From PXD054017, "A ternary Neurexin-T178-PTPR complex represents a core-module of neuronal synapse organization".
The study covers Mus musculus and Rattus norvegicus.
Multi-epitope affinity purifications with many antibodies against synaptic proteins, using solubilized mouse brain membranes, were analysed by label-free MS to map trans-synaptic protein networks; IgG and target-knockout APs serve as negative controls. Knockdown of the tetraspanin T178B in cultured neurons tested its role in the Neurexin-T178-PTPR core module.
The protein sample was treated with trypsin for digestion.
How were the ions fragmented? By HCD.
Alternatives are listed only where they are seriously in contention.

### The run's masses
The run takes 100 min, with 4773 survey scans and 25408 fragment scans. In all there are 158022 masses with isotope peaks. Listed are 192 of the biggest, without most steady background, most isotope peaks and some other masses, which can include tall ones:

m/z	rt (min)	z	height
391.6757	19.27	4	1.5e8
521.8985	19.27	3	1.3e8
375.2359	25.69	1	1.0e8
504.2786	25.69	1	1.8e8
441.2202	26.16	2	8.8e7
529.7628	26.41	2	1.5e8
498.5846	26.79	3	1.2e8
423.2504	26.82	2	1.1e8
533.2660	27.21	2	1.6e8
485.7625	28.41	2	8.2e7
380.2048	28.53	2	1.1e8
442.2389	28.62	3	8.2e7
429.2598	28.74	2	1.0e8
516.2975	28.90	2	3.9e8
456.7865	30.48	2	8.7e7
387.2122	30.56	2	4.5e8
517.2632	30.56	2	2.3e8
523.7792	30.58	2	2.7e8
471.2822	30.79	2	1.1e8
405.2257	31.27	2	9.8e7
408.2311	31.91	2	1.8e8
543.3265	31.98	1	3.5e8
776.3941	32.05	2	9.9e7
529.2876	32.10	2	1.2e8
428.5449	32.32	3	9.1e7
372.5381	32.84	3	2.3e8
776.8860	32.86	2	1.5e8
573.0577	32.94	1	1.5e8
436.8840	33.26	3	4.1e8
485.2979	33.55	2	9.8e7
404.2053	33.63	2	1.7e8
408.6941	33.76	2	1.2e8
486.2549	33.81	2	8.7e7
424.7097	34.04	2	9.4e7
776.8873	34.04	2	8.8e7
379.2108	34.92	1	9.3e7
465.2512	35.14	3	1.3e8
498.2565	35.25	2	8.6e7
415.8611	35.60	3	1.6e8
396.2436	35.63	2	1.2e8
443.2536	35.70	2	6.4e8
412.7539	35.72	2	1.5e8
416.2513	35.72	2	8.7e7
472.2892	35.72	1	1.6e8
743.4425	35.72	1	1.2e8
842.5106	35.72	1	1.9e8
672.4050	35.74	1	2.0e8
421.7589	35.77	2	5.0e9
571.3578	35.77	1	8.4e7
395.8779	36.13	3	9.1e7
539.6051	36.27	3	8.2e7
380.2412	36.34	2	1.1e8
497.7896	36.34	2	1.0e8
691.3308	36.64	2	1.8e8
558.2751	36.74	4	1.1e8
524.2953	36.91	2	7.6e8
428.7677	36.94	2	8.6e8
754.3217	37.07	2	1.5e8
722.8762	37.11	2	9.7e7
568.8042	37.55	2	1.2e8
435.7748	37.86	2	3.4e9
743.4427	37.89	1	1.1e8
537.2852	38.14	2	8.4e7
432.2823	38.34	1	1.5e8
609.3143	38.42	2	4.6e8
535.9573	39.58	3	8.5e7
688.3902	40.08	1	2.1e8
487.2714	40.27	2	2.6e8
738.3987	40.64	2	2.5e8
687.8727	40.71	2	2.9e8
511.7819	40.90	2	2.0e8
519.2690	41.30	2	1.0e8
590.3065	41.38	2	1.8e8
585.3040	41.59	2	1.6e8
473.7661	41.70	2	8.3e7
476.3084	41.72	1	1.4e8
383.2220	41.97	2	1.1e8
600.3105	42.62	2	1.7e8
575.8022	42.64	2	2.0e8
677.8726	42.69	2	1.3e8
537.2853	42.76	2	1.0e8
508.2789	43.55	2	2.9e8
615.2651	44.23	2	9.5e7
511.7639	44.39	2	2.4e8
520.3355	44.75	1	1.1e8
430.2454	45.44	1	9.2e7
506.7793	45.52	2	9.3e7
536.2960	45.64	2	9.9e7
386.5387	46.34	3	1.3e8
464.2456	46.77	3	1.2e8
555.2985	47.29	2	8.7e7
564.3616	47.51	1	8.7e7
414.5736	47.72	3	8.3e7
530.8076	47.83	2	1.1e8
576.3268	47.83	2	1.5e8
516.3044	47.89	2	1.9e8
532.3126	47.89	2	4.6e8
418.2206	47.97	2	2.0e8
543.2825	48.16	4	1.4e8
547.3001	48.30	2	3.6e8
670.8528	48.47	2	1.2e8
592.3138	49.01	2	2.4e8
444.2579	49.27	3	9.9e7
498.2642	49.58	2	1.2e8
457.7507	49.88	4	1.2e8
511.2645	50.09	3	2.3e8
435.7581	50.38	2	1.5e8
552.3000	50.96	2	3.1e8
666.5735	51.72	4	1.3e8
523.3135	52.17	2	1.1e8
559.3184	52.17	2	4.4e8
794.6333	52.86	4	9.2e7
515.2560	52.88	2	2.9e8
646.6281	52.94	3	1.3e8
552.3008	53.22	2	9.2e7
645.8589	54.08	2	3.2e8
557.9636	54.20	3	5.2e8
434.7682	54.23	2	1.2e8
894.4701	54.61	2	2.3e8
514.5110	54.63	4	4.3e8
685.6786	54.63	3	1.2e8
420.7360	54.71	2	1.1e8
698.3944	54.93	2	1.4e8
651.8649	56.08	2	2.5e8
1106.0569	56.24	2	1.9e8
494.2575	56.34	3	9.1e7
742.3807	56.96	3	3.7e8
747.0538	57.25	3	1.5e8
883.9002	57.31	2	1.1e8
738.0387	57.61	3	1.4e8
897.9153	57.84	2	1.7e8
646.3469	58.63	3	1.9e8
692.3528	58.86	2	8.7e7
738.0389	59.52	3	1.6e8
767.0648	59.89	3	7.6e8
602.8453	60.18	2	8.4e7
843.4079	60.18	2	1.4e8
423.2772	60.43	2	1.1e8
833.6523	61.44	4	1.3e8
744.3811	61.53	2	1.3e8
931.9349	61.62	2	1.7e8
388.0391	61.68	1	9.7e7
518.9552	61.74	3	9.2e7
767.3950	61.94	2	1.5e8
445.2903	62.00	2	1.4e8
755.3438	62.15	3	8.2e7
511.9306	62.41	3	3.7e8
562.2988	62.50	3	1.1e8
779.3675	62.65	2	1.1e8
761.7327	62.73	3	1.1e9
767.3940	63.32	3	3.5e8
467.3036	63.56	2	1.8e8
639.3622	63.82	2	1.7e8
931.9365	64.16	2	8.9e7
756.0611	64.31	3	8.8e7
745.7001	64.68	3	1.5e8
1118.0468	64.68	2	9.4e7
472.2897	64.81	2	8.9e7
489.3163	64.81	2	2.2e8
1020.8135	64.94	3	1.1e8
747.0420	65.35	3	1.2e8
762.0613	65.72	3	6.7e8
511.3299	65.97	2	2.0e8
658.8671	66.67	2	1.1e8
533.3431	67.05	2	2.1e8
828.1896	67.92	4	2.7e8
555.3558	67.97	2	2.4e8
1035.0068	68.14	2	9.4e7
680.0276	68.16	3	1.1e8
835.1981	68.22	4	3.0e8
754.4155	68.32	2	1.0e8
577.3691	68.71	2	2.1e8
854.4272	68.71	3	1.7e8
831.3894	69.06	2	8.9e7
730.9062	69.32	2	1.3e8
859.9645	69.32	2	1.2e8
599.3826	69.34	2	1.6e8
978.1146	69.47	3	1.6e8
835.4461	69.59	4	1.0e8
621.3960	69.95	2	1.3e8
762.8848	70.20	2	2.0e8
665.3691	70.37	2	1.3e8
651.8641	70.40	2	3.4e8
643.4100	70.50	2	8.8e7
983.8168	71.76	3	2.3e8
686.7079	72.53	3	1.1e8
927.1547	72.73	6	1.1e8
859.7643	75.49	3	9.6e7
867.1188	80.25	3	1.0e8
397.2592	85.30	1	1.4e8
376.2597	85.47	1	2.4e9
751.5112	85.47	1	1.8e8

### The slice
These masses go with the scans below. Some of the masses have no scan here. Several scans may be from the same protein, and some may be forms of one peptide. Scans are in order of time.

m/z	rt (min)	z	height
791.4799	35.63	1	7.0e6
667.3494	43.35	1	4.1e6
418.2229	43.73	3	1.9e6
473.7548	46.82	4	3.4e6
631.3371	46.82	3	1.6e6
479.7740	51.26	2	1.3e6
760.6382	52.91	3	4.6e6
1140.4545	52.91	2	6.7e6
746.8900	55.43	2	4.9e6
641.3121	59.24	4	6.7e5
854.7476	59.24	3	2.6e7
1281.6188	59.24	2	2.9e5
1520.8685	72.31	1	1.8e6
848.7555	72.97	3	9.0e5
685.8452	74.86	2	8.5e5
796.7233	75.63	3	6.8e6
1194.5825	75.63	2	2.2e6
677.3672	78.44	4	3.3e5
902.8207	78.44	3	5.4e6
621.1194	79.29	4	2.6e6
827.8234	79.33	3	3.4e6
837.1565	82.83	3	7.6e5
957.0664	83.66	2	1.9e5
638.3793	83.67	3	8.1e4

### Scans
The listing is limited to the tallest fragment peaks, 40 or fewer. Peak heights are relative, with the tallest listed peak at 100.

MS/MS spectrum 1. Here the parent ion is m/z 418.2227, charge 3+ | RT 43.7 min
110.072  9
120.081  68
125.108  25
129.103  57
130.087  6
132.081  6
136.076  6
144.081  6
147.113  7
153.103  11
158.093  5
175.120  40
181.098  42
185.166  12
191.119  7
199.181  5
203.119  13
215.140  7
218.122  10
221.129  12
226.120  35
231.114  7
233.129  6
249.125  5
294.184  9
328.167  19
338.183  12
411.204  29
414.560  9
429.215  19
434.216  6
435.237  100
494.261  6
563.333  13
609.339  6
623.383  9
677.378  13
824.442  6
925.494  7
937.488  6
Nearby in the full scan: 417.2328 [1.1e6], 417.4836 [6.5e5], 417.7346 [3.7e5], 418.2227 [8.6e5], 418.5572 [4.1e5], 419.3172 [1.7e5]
Fragment annotation: -
Assignment: unassigned

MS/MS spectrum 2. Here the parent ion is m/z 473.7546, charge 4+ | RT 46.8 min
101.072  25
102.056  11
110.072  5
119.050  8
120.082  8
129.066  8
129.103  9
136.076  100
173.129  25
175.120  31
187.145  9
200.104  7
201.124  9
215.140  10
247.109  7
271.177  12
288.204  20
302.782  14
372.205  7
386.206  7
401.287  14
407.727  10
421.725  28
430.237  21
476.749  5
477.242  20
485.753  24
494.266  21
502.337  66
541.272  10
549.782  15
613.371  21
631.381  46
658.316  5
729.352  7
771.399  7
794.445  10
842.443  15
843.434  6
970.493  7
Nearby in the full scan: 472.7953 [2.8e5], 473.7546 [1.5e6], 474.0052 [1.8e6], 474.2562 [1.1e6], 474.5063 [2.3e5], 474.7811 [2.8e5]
Fragment annotation:
101.072: Q immonium
102.056: E immonium
136.076: Y immonium
175.120: y1
187.145: int(TI-CO)
200.104: int(AQ)
215.140: int(TI)
271.177: y2-NH3
288.204: y2
386.206: b6(2+)
401.287: y3
421.725: b7(2+)
476.749: b8-H2O(2+)
477.242: b8-NH3(2+)
485.753: b8(2+)
502.337: y4
541.272: b9-NH3(2+)
549.782: b9(2+)
613.371: y5-H2O
631.381: y5
658.316: b5
771.399: b6
794.445: y6
842.443: b7
970.493: b8
Assignment: KDREELAQQYETILR [99%]
Protein: Synaptic vesicle glycoprotein 2A (Sv2a, Q02563, Rattus norvegicus)

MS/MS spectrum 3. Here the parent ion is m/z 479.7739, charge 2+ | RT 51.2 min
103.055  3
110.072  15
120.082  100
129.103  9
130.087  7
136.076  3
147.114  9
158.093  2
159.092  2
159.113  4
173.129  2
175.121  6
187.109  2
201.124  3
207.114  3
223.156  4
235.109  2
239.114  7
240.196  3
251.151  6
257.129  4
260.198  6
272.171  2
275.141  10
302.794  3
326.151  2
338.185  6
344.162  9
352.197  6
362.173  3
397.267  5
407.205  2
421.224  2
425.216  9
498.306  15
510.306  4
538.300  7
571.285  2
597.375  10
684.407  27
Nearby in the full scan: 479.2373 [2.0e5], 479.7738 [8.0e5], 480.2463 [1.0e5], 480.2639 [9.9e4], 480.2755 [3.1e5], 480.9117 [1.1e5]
Fragment annotation:
110.072: H immonium
120.082: F immonium
129.103: y1-H2O
130.087: y1-NH3
147.114: y1
159.113: int(SV-CO)
173.129: int(VT-CO)
187.109: int(SV)
201.124: int(VT)
207.114: int(FS-CO)
223.156: int(HI-CO)
235.109: int(FS)
239.114: int(TH)
251.151: int(HI)
257.129: b2-H2O
260.198: y2
275.141: b2
338.185: int(VTH)
344.162: b3-H2O
352.197: int(THI)
362.173: b3
425.216: int(SVTH)
498.306: y4
597.375: y5
684.407: y6
Assignment: (fo)-VFSVTHIK [85%]
Protein: Synaptic vesicle glycoprotein 2A (Sv2a, Q02563, Rattus norvegicus)

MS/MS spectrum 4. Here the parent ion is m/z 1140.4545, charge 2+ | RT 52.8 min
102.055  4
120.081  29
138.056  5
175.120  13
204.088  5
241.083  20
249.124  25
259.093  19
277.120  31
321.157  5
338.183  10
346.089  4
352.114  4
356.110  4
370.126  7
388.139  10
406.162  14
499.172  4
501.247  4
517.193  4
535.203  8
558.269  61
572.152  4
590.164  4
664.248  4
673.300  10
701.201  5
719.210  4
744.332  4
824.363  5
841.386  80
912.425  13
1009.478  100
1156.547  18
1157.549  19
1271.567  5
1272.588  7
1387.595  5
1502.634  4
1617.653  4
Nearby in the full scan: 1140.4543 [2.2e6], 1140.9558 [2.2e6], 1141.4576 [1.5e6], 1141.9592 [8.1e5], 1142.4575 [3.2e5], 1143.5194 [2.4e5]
Fragment annotation:
102.055: E immonium
120.081: F immonium
175.120: y1
241.083: int(EE-H2O)
249.124: a2
259.093: int(EE)
277.120: b2
321.157: y2-NH3
338.183: y2
346.089: int(DDD)
370.126: int(EEE-H2O)
388.139: int(EEE)
406.162: b3
501.247: y3
517.193: b4-H2O
535.203: b4
558.269: y4
664.248: b5
673.300: y5
744.332: y6
824.363: y7-NH3
841.386: y7
912.425: y8
1009.478: y9
1156.547: y10
1157.549: y10 13C
1271.567: y11
Assignment: FEEEEDDDDFPAPADGYYR [99%]
Protein: Synaptic vesicle glycoprotein 2A (Sv2a, Q02563, Rattus norvegicus)

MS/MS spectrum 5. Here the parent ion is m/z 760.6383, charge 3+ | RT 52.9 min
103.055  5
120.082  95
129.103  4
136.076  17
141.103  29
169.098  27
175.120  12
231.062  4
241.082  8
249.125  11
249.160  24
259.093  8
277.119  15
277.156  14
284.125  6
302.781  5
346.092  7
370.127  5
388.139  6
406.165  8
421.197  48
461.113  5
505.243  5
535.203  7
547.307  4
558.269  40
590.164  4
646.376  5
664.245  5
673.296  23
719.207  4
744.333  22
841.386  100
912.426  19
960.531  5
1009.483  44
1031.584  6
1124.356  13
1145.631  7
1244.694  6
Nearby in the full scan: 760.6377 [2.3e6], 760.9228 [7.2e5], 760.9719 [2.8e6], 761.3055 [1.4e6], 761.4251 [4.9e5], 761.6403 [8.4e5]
Same neutral mass as scan 4, in a different charge state and at about the same time. The peaks in common include scan 4's b5, y1, y4, y5, y6, y7, y8 and y9.
Fragment annotation:
120.082: F immonium
136.076: Y immonium
141.103: int(PA-CO)
169.098: int(PA)
175.120: y1
231.062: int(DD)
241.082: int(EE-H2O)
249.125: a2
259.093: int(EE)
277.119: b2
284.125: int(PAD)
346.092: int(DDD)
370.127: int(EEE-H2O)
388.139: int(EEE)
406.165: b3
421.197: y7(2+)
461.113: int(DDDD)
505.243: y9(2+)
535.203: b4
558.269: y4
664.245: b5
673.296: y5
744.333: y6
841.386: y7
912.426: y8
1009.483: y9
1124.356: b9
Assignment: FEEEEDDDDFPAPADGYYR [99%]
Protein: Synaptic vesicle glycoprotein 2A (Sv2a, Q02563, Rattus norvegicus)

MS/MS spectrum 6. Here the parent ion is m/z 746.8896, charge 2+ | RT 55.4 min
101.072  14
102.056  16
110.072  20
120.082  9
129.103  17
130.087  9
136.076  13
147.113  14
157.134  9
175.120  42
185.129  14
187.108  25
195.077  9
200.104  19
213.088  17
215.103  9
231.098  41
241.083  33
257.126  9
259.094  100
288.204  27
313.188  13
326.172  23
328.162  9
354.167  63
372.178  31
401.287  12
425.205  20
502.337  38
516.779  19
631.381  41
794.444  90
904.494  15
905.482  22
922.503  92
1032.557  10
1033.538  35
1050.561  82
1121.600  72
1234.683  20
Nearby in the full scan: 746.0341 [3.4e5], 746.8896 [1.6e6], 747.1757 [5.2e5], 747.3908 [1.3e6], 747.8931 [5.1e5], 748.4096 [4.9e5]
Compared with scan 2, this peptide measures about 399.22 Da lighter. Recurring here: that scan's y1, y2, y3, y4, y5 and y6. Shifted by that mass: scan 2's b5 to 259.094 (b2 here), b6 to 372.178 (b3 here).
Fragment annotation:
101.072: Q immonium
102.056: a1
136.076: Y immonium
157.134: int(LA-CO)
175.120: y1
185.129: int(LA)
200.104: int(AQ)
231.098: a2
241.083: b2-H2O
257.126: int(QQ)
259.094: b2
288.204: y2
313.188: int(LAQ)
328.162: int(AQQ)
354.167: b3-H2O
372.178: b3
401.287: y3
425.205: b4-H2O
502.337: y4
516.779: y8-H2O(2+)
631.381: y5
794.444: y6
904.494: y7-H2O
905.482: y7-NH3
922.503: y7
1032.557: y8-H2O
1033.538: y8-NH3
1050.561: y8
1121.600: y9
1234.683: y10
Assignment: EELAQQYETILR [99%]
Protein: Synaptic vesicle glycoprotein 2A (Sv2a, Q02563, Rattus norvegicus)

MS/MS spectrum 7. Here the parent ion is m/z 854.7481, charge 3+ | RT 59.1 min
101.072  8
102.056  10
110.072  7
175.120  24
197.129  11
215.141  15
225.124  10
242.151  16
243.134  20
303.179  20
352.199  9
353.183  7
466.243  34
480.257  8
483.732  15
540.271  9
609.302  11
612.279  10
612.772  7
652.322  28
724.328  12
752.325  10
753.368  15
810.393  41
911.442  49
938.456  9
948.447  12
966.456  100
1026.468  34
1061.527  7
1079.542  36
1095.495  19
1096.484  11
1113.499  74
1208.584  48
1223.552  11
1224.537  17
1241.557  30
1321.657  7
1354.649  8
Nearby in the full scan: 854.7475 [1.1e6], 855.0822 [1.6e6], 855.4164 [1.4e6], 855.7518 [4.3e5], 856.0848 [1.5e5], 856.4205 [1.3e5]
Fragment annotation:
101.072: Q immonium
102.056: E immonium
110.072: H immonium
175.120: y1
197.129: b2-H2O
215.141: b2
225.124: int(EL-H2O)
242.151: int(IQ)
243.134: int(EL)
303.179: y2
352.199: b3
466.243: y3
480.257: b4
483.732: b8(2+)
540.271: b9(2+)
609.302: b5
612.279: y10-H2O(2+)
612.772: y10-NH3(2+)
652.322: y4
724.328: b6
753.368: y5
810.393: y6
911.442: y7
938.456: a8
948.447: b8-H2O
966.456: b8
1026.468: y8
1061.527: b9-H2O
1079.542: b9
1095.495: y9-H2O
1113.499: y9
1208.584: b10
1223.552: y10-H2O
1224.537: y10-NH3
1241.557: y10
1321.657: b11
1354.649: y11
Assignment: TIHQEDELIEIQSDTGTWYQR [99%]
Protein: Synaptic vesicle glycoprotein 2A (Sv2a, Q02563, Rattus norvegicus)

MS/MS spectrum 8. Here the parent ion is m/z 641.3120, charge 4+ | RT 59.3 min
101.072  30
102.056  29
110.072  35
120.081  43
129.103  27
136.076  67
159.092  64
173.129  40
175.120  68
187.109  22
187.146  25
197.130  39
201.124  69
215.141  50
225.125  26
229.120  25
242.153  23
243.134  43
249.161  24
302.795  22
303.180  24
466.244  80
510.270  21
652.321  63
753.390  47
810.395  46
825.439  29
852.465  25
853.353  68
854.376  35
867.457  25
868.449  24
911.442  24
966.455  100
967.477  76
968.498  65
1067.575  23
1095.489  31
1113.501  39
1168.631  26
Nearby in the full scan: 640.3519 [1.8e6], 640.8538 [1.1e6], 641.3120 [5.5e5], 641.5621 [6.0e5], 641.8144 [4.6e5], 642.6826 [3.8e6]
Same neutral mass as scan 7, in a different charge state and at about the same time. Recurring here: scan 7's b8, y1, y2, y3, y4, y6, y7 and y9.
Fragment annotation:
101.072: Q immonium
102.056: E immonium
110.072: H immonium
136.076: Y immonium
159.092: W immonium
175.120: y1
187.146: a2
197.130: b2-H2O
215.141: b2
225.125: int(EL-H2O)
242.153: int(IQ)
243.134: int(EL)
303.180: y2
466.244: y3
652.321: y4
810.395: y6
911.442: y7
966.455: b8
1095.489: y9-H2O
1113.501: y9
Assignment: TIHQEDELIEIQSDTGTWYQR [99%]
Protein: Synaptic vesicle glycoprotein 2A (Sv2a, Q02563, Rattus norvegicus)

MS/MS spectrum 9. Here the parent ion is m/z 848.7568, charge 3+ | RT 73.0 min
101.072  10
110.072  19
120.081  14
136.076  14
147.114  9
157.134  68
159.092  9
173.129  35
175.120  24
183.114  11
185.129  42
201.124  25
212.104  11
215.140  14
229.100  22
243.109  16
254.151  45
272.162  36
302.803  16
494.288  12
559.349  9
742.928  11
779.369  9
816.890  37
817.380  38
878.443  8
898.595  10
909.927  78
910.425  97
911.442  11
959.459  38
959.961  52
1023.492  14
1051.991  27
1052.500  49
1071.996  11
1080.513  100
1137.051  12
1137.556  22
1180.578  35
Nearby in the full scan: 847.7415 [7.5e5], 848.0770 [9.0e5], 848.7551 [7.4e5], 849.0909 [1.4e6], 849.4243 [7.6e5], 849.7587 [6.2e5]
Fragment annotation:
101.072: Q immonium
120.081: F immonium
136.076: Y immonium
157.134: a2
159.092: W immonium
173.129: int(LS-CO)
175.120: y1
183.114: int(LS-H2O)
185.129: b2
201.124: int(LS)
243.109: int(GGQ)
254.151: b3-H2O
272.162: b3
494.288: y3
779.369: y12-H2O(2+)
816.890: y13(2+)
909.927: y14(2+)
910.425: y14(2+) 13C
959.459: y15(2+)
959.961: y15(2+) 13C
1023.492: y16(2+)
1051.991: y17(2+)
1052.500: y17(2+) 13C
1071.996: y18-NH3(2+)
1080.513: y18(2+)
1137.051: y19(2+)
1137.556: y19(2+) 13C
1180.578: y20(2+)
Assignment: ALSLGGQVWGNFLSC(cam)FSPEYRR [90%]
Protein: Synaptic vesicle glycoprotein 2A (Sv2a, Q02563, Rattus norvegicus)

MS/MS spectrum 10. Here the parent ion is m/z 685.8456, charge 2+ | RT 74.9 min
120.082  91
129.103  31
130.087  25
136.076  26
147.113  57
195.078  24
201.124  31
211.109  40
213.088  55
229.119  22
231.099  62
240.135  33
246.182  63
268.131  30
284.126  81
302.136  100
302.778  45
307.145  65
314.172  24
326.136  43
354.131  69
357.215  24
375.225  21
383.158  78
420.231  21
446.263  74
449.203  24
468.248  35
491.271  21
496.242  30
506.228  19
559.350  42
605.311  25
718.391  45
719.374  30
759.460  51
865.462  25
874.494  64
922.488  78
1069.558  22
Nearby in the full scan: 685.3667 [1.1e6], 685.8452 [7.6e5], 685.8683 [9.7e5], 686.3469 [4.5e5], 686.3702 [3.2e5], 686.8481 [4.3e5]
Fragment annotation:
120.082: F immonium
129.103: y1-H2O
130.087: y1-NH3
147.113: y1
213.088: b2-H2O
231.099: b2
284.126: b3-H2O
302.136: b3
307.145: y2
420.231: y3
449.203: b4
491.271: y4
506.228: b5
605.311: y5
718.391: y6
865.462: y7
922.488: y8
1069.558: y9
Assignment: (fo)-TTAFGFLNALC(cam)K [90%]
Protein: Synaptic vesicle glycoprotein 2A (Sv2a, Q02563, Rattus norvegicus)

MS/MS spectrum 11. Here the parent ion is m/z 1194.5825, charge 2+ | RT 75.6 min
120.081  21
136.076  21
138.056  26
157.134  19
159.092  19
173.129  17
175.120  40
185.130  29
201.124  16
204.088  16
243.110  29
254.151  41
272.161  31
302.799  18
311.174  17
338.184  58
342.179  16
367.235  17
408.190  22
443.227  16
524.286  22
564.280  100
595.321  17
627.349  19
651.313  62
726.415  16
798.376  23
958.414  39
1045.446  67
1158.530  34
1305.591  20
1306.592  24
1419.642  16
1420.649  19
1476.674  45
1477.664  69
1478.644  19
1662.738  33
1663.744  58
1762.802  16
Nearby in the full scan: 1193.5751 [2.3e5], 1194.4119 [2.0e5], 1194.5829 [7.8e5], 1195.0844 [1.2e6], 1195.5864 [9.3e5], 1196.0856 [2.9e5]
Against scan 9, this peptide measures about 156.10 Da lighter. Recurring here: that scan's b2, b3 and y1. Moved by the same mass: that scan's y3 to 338.184 (y2 here).
Fragment annotation:
120.081: F immonium
136.076: Y immonium
157.134: a2
159.092: W immonium
173.129: int(LS-CO)
175.120: y1
185.130: b2
201.124: int(LS)
243.110: int(GGQ)
254.151: b3-H2O
272.161: b3
338.184: y2
342.179: int(GGQV)
367.235: b4-H2O
564.280: y4
627.349: b7
651.313: y5
726.415: b8
798.376: y6
958.414: y7
1045.446: y8
1158.530: y9
1305.591: y10
1306.592: y10 13C
1419.642: y11
1420.649: y11 13C
1476.674: y12
1662.738: y13
1663.744: y13 13C
Assignment: ALSLGGQVWGNFLSC(cam)FSPEYR [99%]
Protein: Synaptic vesicle glycoprotein 2A (Sv2a, Q02563, Rattus norvegicus)

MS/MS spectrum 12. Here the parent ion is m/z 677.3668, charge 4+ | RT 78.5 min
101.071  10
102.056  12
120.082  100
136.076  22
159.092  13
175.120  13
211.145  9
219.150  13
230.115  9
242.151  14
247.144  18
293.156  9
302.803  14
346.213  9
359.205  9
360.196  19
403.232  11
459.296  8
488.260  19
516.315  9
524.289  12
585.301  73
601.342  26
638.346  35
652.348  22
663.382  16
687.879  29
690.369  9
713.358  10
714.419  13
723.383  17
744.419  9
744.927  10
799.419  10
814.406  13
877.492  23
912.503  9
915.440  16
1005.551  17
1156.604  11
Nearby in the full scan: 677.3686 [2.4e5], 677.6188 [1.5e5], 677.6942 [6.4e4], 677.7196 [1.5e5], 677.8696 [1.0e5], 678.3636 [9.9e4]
Fragment annotation:
101.071: Q immonium
102.056: E immonium
120.082: F immonium
175.120: y1
219.150: a2
230.115: int(TQ)
242.151: int(AIG)
247.144: b2
293.156: y5(2+)
346.213: b3
359.205: y3
459.296: b4
585.301: y5
713.358: y6
814.406: y7
1156.604: y11
Assignment: VFVLVC(cam)AFPSVFAIGALTTQPESPR [90%]
Protein: Synaptic vesicle glycoprotein 2A (Sv2a, Q02563, Rattus norvegicus)
Looks chimeric with: LADLASDLLLQYLLQGGAR (3+, m/z 677.38): y5 488.260, y6 601.342, b8 799.419, y8 877.492, b9 912.503, y9 1005.551

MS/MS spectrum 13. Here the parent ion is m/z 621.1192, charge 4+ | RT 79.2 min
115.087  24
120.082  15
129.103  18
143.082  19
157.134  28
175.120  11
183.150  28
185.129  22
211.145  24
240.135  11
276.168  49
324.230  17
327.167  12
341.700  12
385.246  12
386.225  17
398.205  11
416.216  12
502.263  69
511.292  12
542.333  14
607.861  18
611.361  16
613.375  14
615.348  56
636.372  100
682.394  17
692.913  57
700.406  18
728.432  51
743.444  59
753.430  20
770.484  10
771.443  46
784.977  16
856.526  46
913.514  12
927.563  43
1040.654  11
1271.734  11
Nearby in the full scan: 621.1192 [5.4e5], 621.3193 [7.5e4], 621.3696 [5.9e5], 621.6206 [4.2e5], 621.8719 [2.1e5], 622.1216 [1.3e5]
Fragment annotation:
115.087: a2
120.082: F immonium
143.082: b2
157.134: int(AL-CO)
175.120: y1
183.150: int(PI-CO)
185.129: int(AL)
211.145: int(PI)
240.135: b3
276.168: y2
324.230: int(PIL)
385.246: int(SLAL)
502.263: y4
542.333: int(PILFA)
607.861: y11(2+)
613.375: b6
615.348: y5
636.372: y12(2+)
692.913: y13(2+)
728.432: y14(2+)
743.444: y6
753.430: b8-H2O
771.443: b8
784.977: y15(2+)
856.526: y7
913.514: b10
927.563: y8
1040.654: y9
1271.734: y12
Assignment: AAPILFASAALALGSSLALKLPETR [98%]
Protein: Synaptic vesicle glycoprotein 2A (Sv2a, Q02563, Rattus norvegicus)

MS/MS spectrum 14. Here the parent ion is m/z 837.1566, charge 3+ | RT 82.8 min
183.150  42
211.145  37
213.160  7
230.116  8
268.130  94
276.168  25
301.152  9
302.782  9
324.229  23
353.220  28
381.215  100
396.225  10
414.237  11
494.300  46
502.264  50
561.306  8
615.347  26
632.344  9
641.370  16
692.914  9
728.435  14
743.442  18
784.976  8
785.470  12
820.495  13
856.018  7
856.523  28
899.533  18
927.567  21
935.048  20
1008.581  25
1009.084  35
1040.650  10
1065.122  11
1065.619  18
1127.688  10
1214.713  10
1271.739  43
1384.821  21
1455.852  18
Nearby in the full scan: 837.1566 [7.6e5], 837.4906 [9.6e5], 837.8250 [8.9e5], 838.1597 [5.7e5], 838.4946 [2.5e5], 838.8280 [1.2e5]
Relative to scan 13, the neutral mass is about 28.00 Da heavier. The peaks in common include that scan's y6, y7, y8, y9, y12, y13(2+), y14(2+) and y15(2+). Moved by the same mass: that scan's b3 to 268.130, b6 to 641.370.
Fragment annotation:
183.150: int(PI-CO)
211.145: int(PI)
230.116: int(ASA)
268.130: b3
276.168: y2
301.152: int(ASAA)
324.229: int(PIL)
353.220: a4
381.215: b4
494.300: b5
502.264: y4
615.347: y5
641.370: b6
692.914: y13(2+)
728.435: y14(2+)
743.442: y6
784.976: y15(2+)
820.495: y16(2+)
856.018: y17(2+)
856.523: y7
899.533: y18(2+)
927.567: y8
935.048: y19(2+)
1008.581: y20(2+)
1009.084: y20(2+) 13C
1040.650: y9
1065.122: y21(2+)
1065.619: y21(2+) 13C
1127.688: y10
1214.713: y11
1271.739: y12
1384.821: y13
1455.852: y14
Assignment: (fo)-AAPILFASAALALGSSLALKLPETR [90%]
Protein: Synaptic vesicle glycoprotein 2A (Sv2a, Q02563, Rattus norvegicus)

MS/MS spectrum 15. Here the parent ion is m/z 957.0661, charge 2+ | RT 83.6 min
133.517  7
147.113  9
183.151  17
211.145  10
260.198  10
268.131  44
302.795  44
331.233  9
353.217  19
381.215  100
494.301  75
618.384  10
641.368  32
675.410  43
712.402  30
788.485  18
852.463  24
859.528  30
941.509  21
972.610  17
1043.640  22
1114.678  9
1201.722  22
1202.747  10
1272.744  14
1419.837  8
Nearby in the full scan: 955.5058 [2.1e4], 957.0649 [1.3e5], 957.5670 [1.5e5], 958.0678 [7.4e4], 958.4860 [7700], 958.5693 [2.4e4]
Against scan 14, this peptide measures about 596.33 Da lighter. Shared peaks include scan 14's b3, b4, b5 and b6. Moved by the same mass: scan 14's y6 to 147.113 (y1 here), y7 to 260.198 (y2 here), y8 to 331.233 (y3 here), y11 to 618.384 (y6 here), y12 to 675.410 (y7 here).
Fragment annotation:
147.113: y1
183.151: int(PI-CO)
211.145: int(PI)
260.198: y2
268.131: b3
331.233: y3
353.217: a4
381.215: b4
494.301: b5
618.384: y6
641.368: b6
675.410: y7
712.402: b7
788.485: y8
852.463: b9-H2O
859.528: y9
941.509: b10
972.610: y10
1043.640: y11
1114.678: y12
1201.722: y13
1272.744: y14
1419.837: y15
Assignment: (fo)-AAPILFASAALALGSSLALK [90%]
Protein: Synaptic vesicle glycoprotein 2A (Sv2a, Q02563, Rattus norvegicus)

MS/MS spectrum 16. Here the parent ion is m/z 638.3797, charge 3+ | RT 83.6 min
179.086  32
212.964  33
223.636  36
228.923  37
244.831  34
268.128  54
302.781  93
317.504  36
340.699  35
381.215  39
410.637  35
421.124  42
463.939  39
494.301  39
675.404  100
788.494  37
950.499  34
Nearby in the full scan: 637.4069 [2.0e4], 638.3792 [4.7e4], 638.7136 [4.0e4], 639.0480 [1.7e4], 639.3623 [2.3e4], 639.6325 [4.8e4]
Fragment annotation:
268.128: b3
381.215: b4
494.301: b5
675.404: y7
788.494: y8
Assignment: (fo)-AAPILFASAALALGSSLALK [40%]
Protein: Synaptic vesicle glycoprotein 2A (Sv2a, Q02563, Rattus norvegicus), if the peptide is right

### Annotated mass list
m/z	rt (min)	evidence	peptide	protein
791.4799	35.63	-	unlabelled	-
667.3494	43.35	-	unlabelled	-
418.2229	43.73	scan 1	unlabelled	-
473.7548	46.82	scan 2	KDREELAQQYETILR	Sv2a
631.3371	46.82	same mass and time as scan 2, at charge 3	KDREELAQQYETILR	Sv2a
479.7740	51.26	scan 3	(fo)-VFSVTHIK	Sv2a
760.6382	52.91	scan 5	FEEEEDDDDFPAPADGYYR	Sv2a
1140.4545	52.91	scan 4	FEEEEDDDDFPAPADGYYR	Sv2a
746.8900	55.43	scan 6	EELAQQYETILR	Sv2a
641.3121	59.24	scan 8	TIHQEDELIEIQSDTGTWYQR	Sv2a
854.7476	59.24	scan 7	TIHQEDELIEIQSDTGTWYQR	Sv2a
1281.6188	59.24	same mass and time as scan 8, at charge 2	TIHQEDELIEIQSDTGTWYQR	Sv2a
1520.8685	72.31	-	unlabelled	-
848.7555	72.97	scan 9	ALSLGGQVWGNFLSC(cam)FSPEYRR	Sv2a
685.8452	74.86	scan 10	(fo)-TTAFGFLNALC(cam)K	Sv2a
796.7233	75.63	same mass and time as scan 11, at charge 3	ALSLGGQVWGNFLSC(cam)FSPEYR	Sv2a
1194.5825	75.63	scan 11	ALSLGGQVWGNFLSC(cam)FSPEYR	Sv2a
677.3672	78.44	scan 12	VFVLVC(cam)AFPSVFAIGALTTQPESPR	Sv2a
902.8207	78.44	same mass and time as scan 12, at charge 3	VFVLVC(cam)AFPSVFAIGALTTQPESPR	Sv2a
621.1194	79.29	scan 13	AAPILFASAALALGSSLALKLPETR	Sv2a
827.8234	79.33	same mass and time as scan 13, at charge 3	AAPILFASAALALGSSLALKLPETR	Sv2a
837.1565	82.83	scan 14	(fo)-AAPILFASAALALGSSLALKLPETR	Sv2a
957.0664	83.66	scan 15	(fo)-AAPILFASAALALGSSLALK	Sv2a
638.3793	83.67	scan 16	(fo)-AAPILFASAALALGSSLALK (only a guess)	Sv2a, if the peptide is right

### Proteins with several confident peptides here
- Scans 2, 3, 4, 5, 6, 7, 8, 9, 10, 11, 12, 13, 14 and 15: 11 peptides of Synaptic vesicle glycoprotein 2A (Sv2a, Q02563, Rattus norvegicus). These scans cover residues 49-67, 143-157, 335-359, 391-419, 424-445, 683-694 and 713-737 of its 742 residues. Scan 16 may belong here too.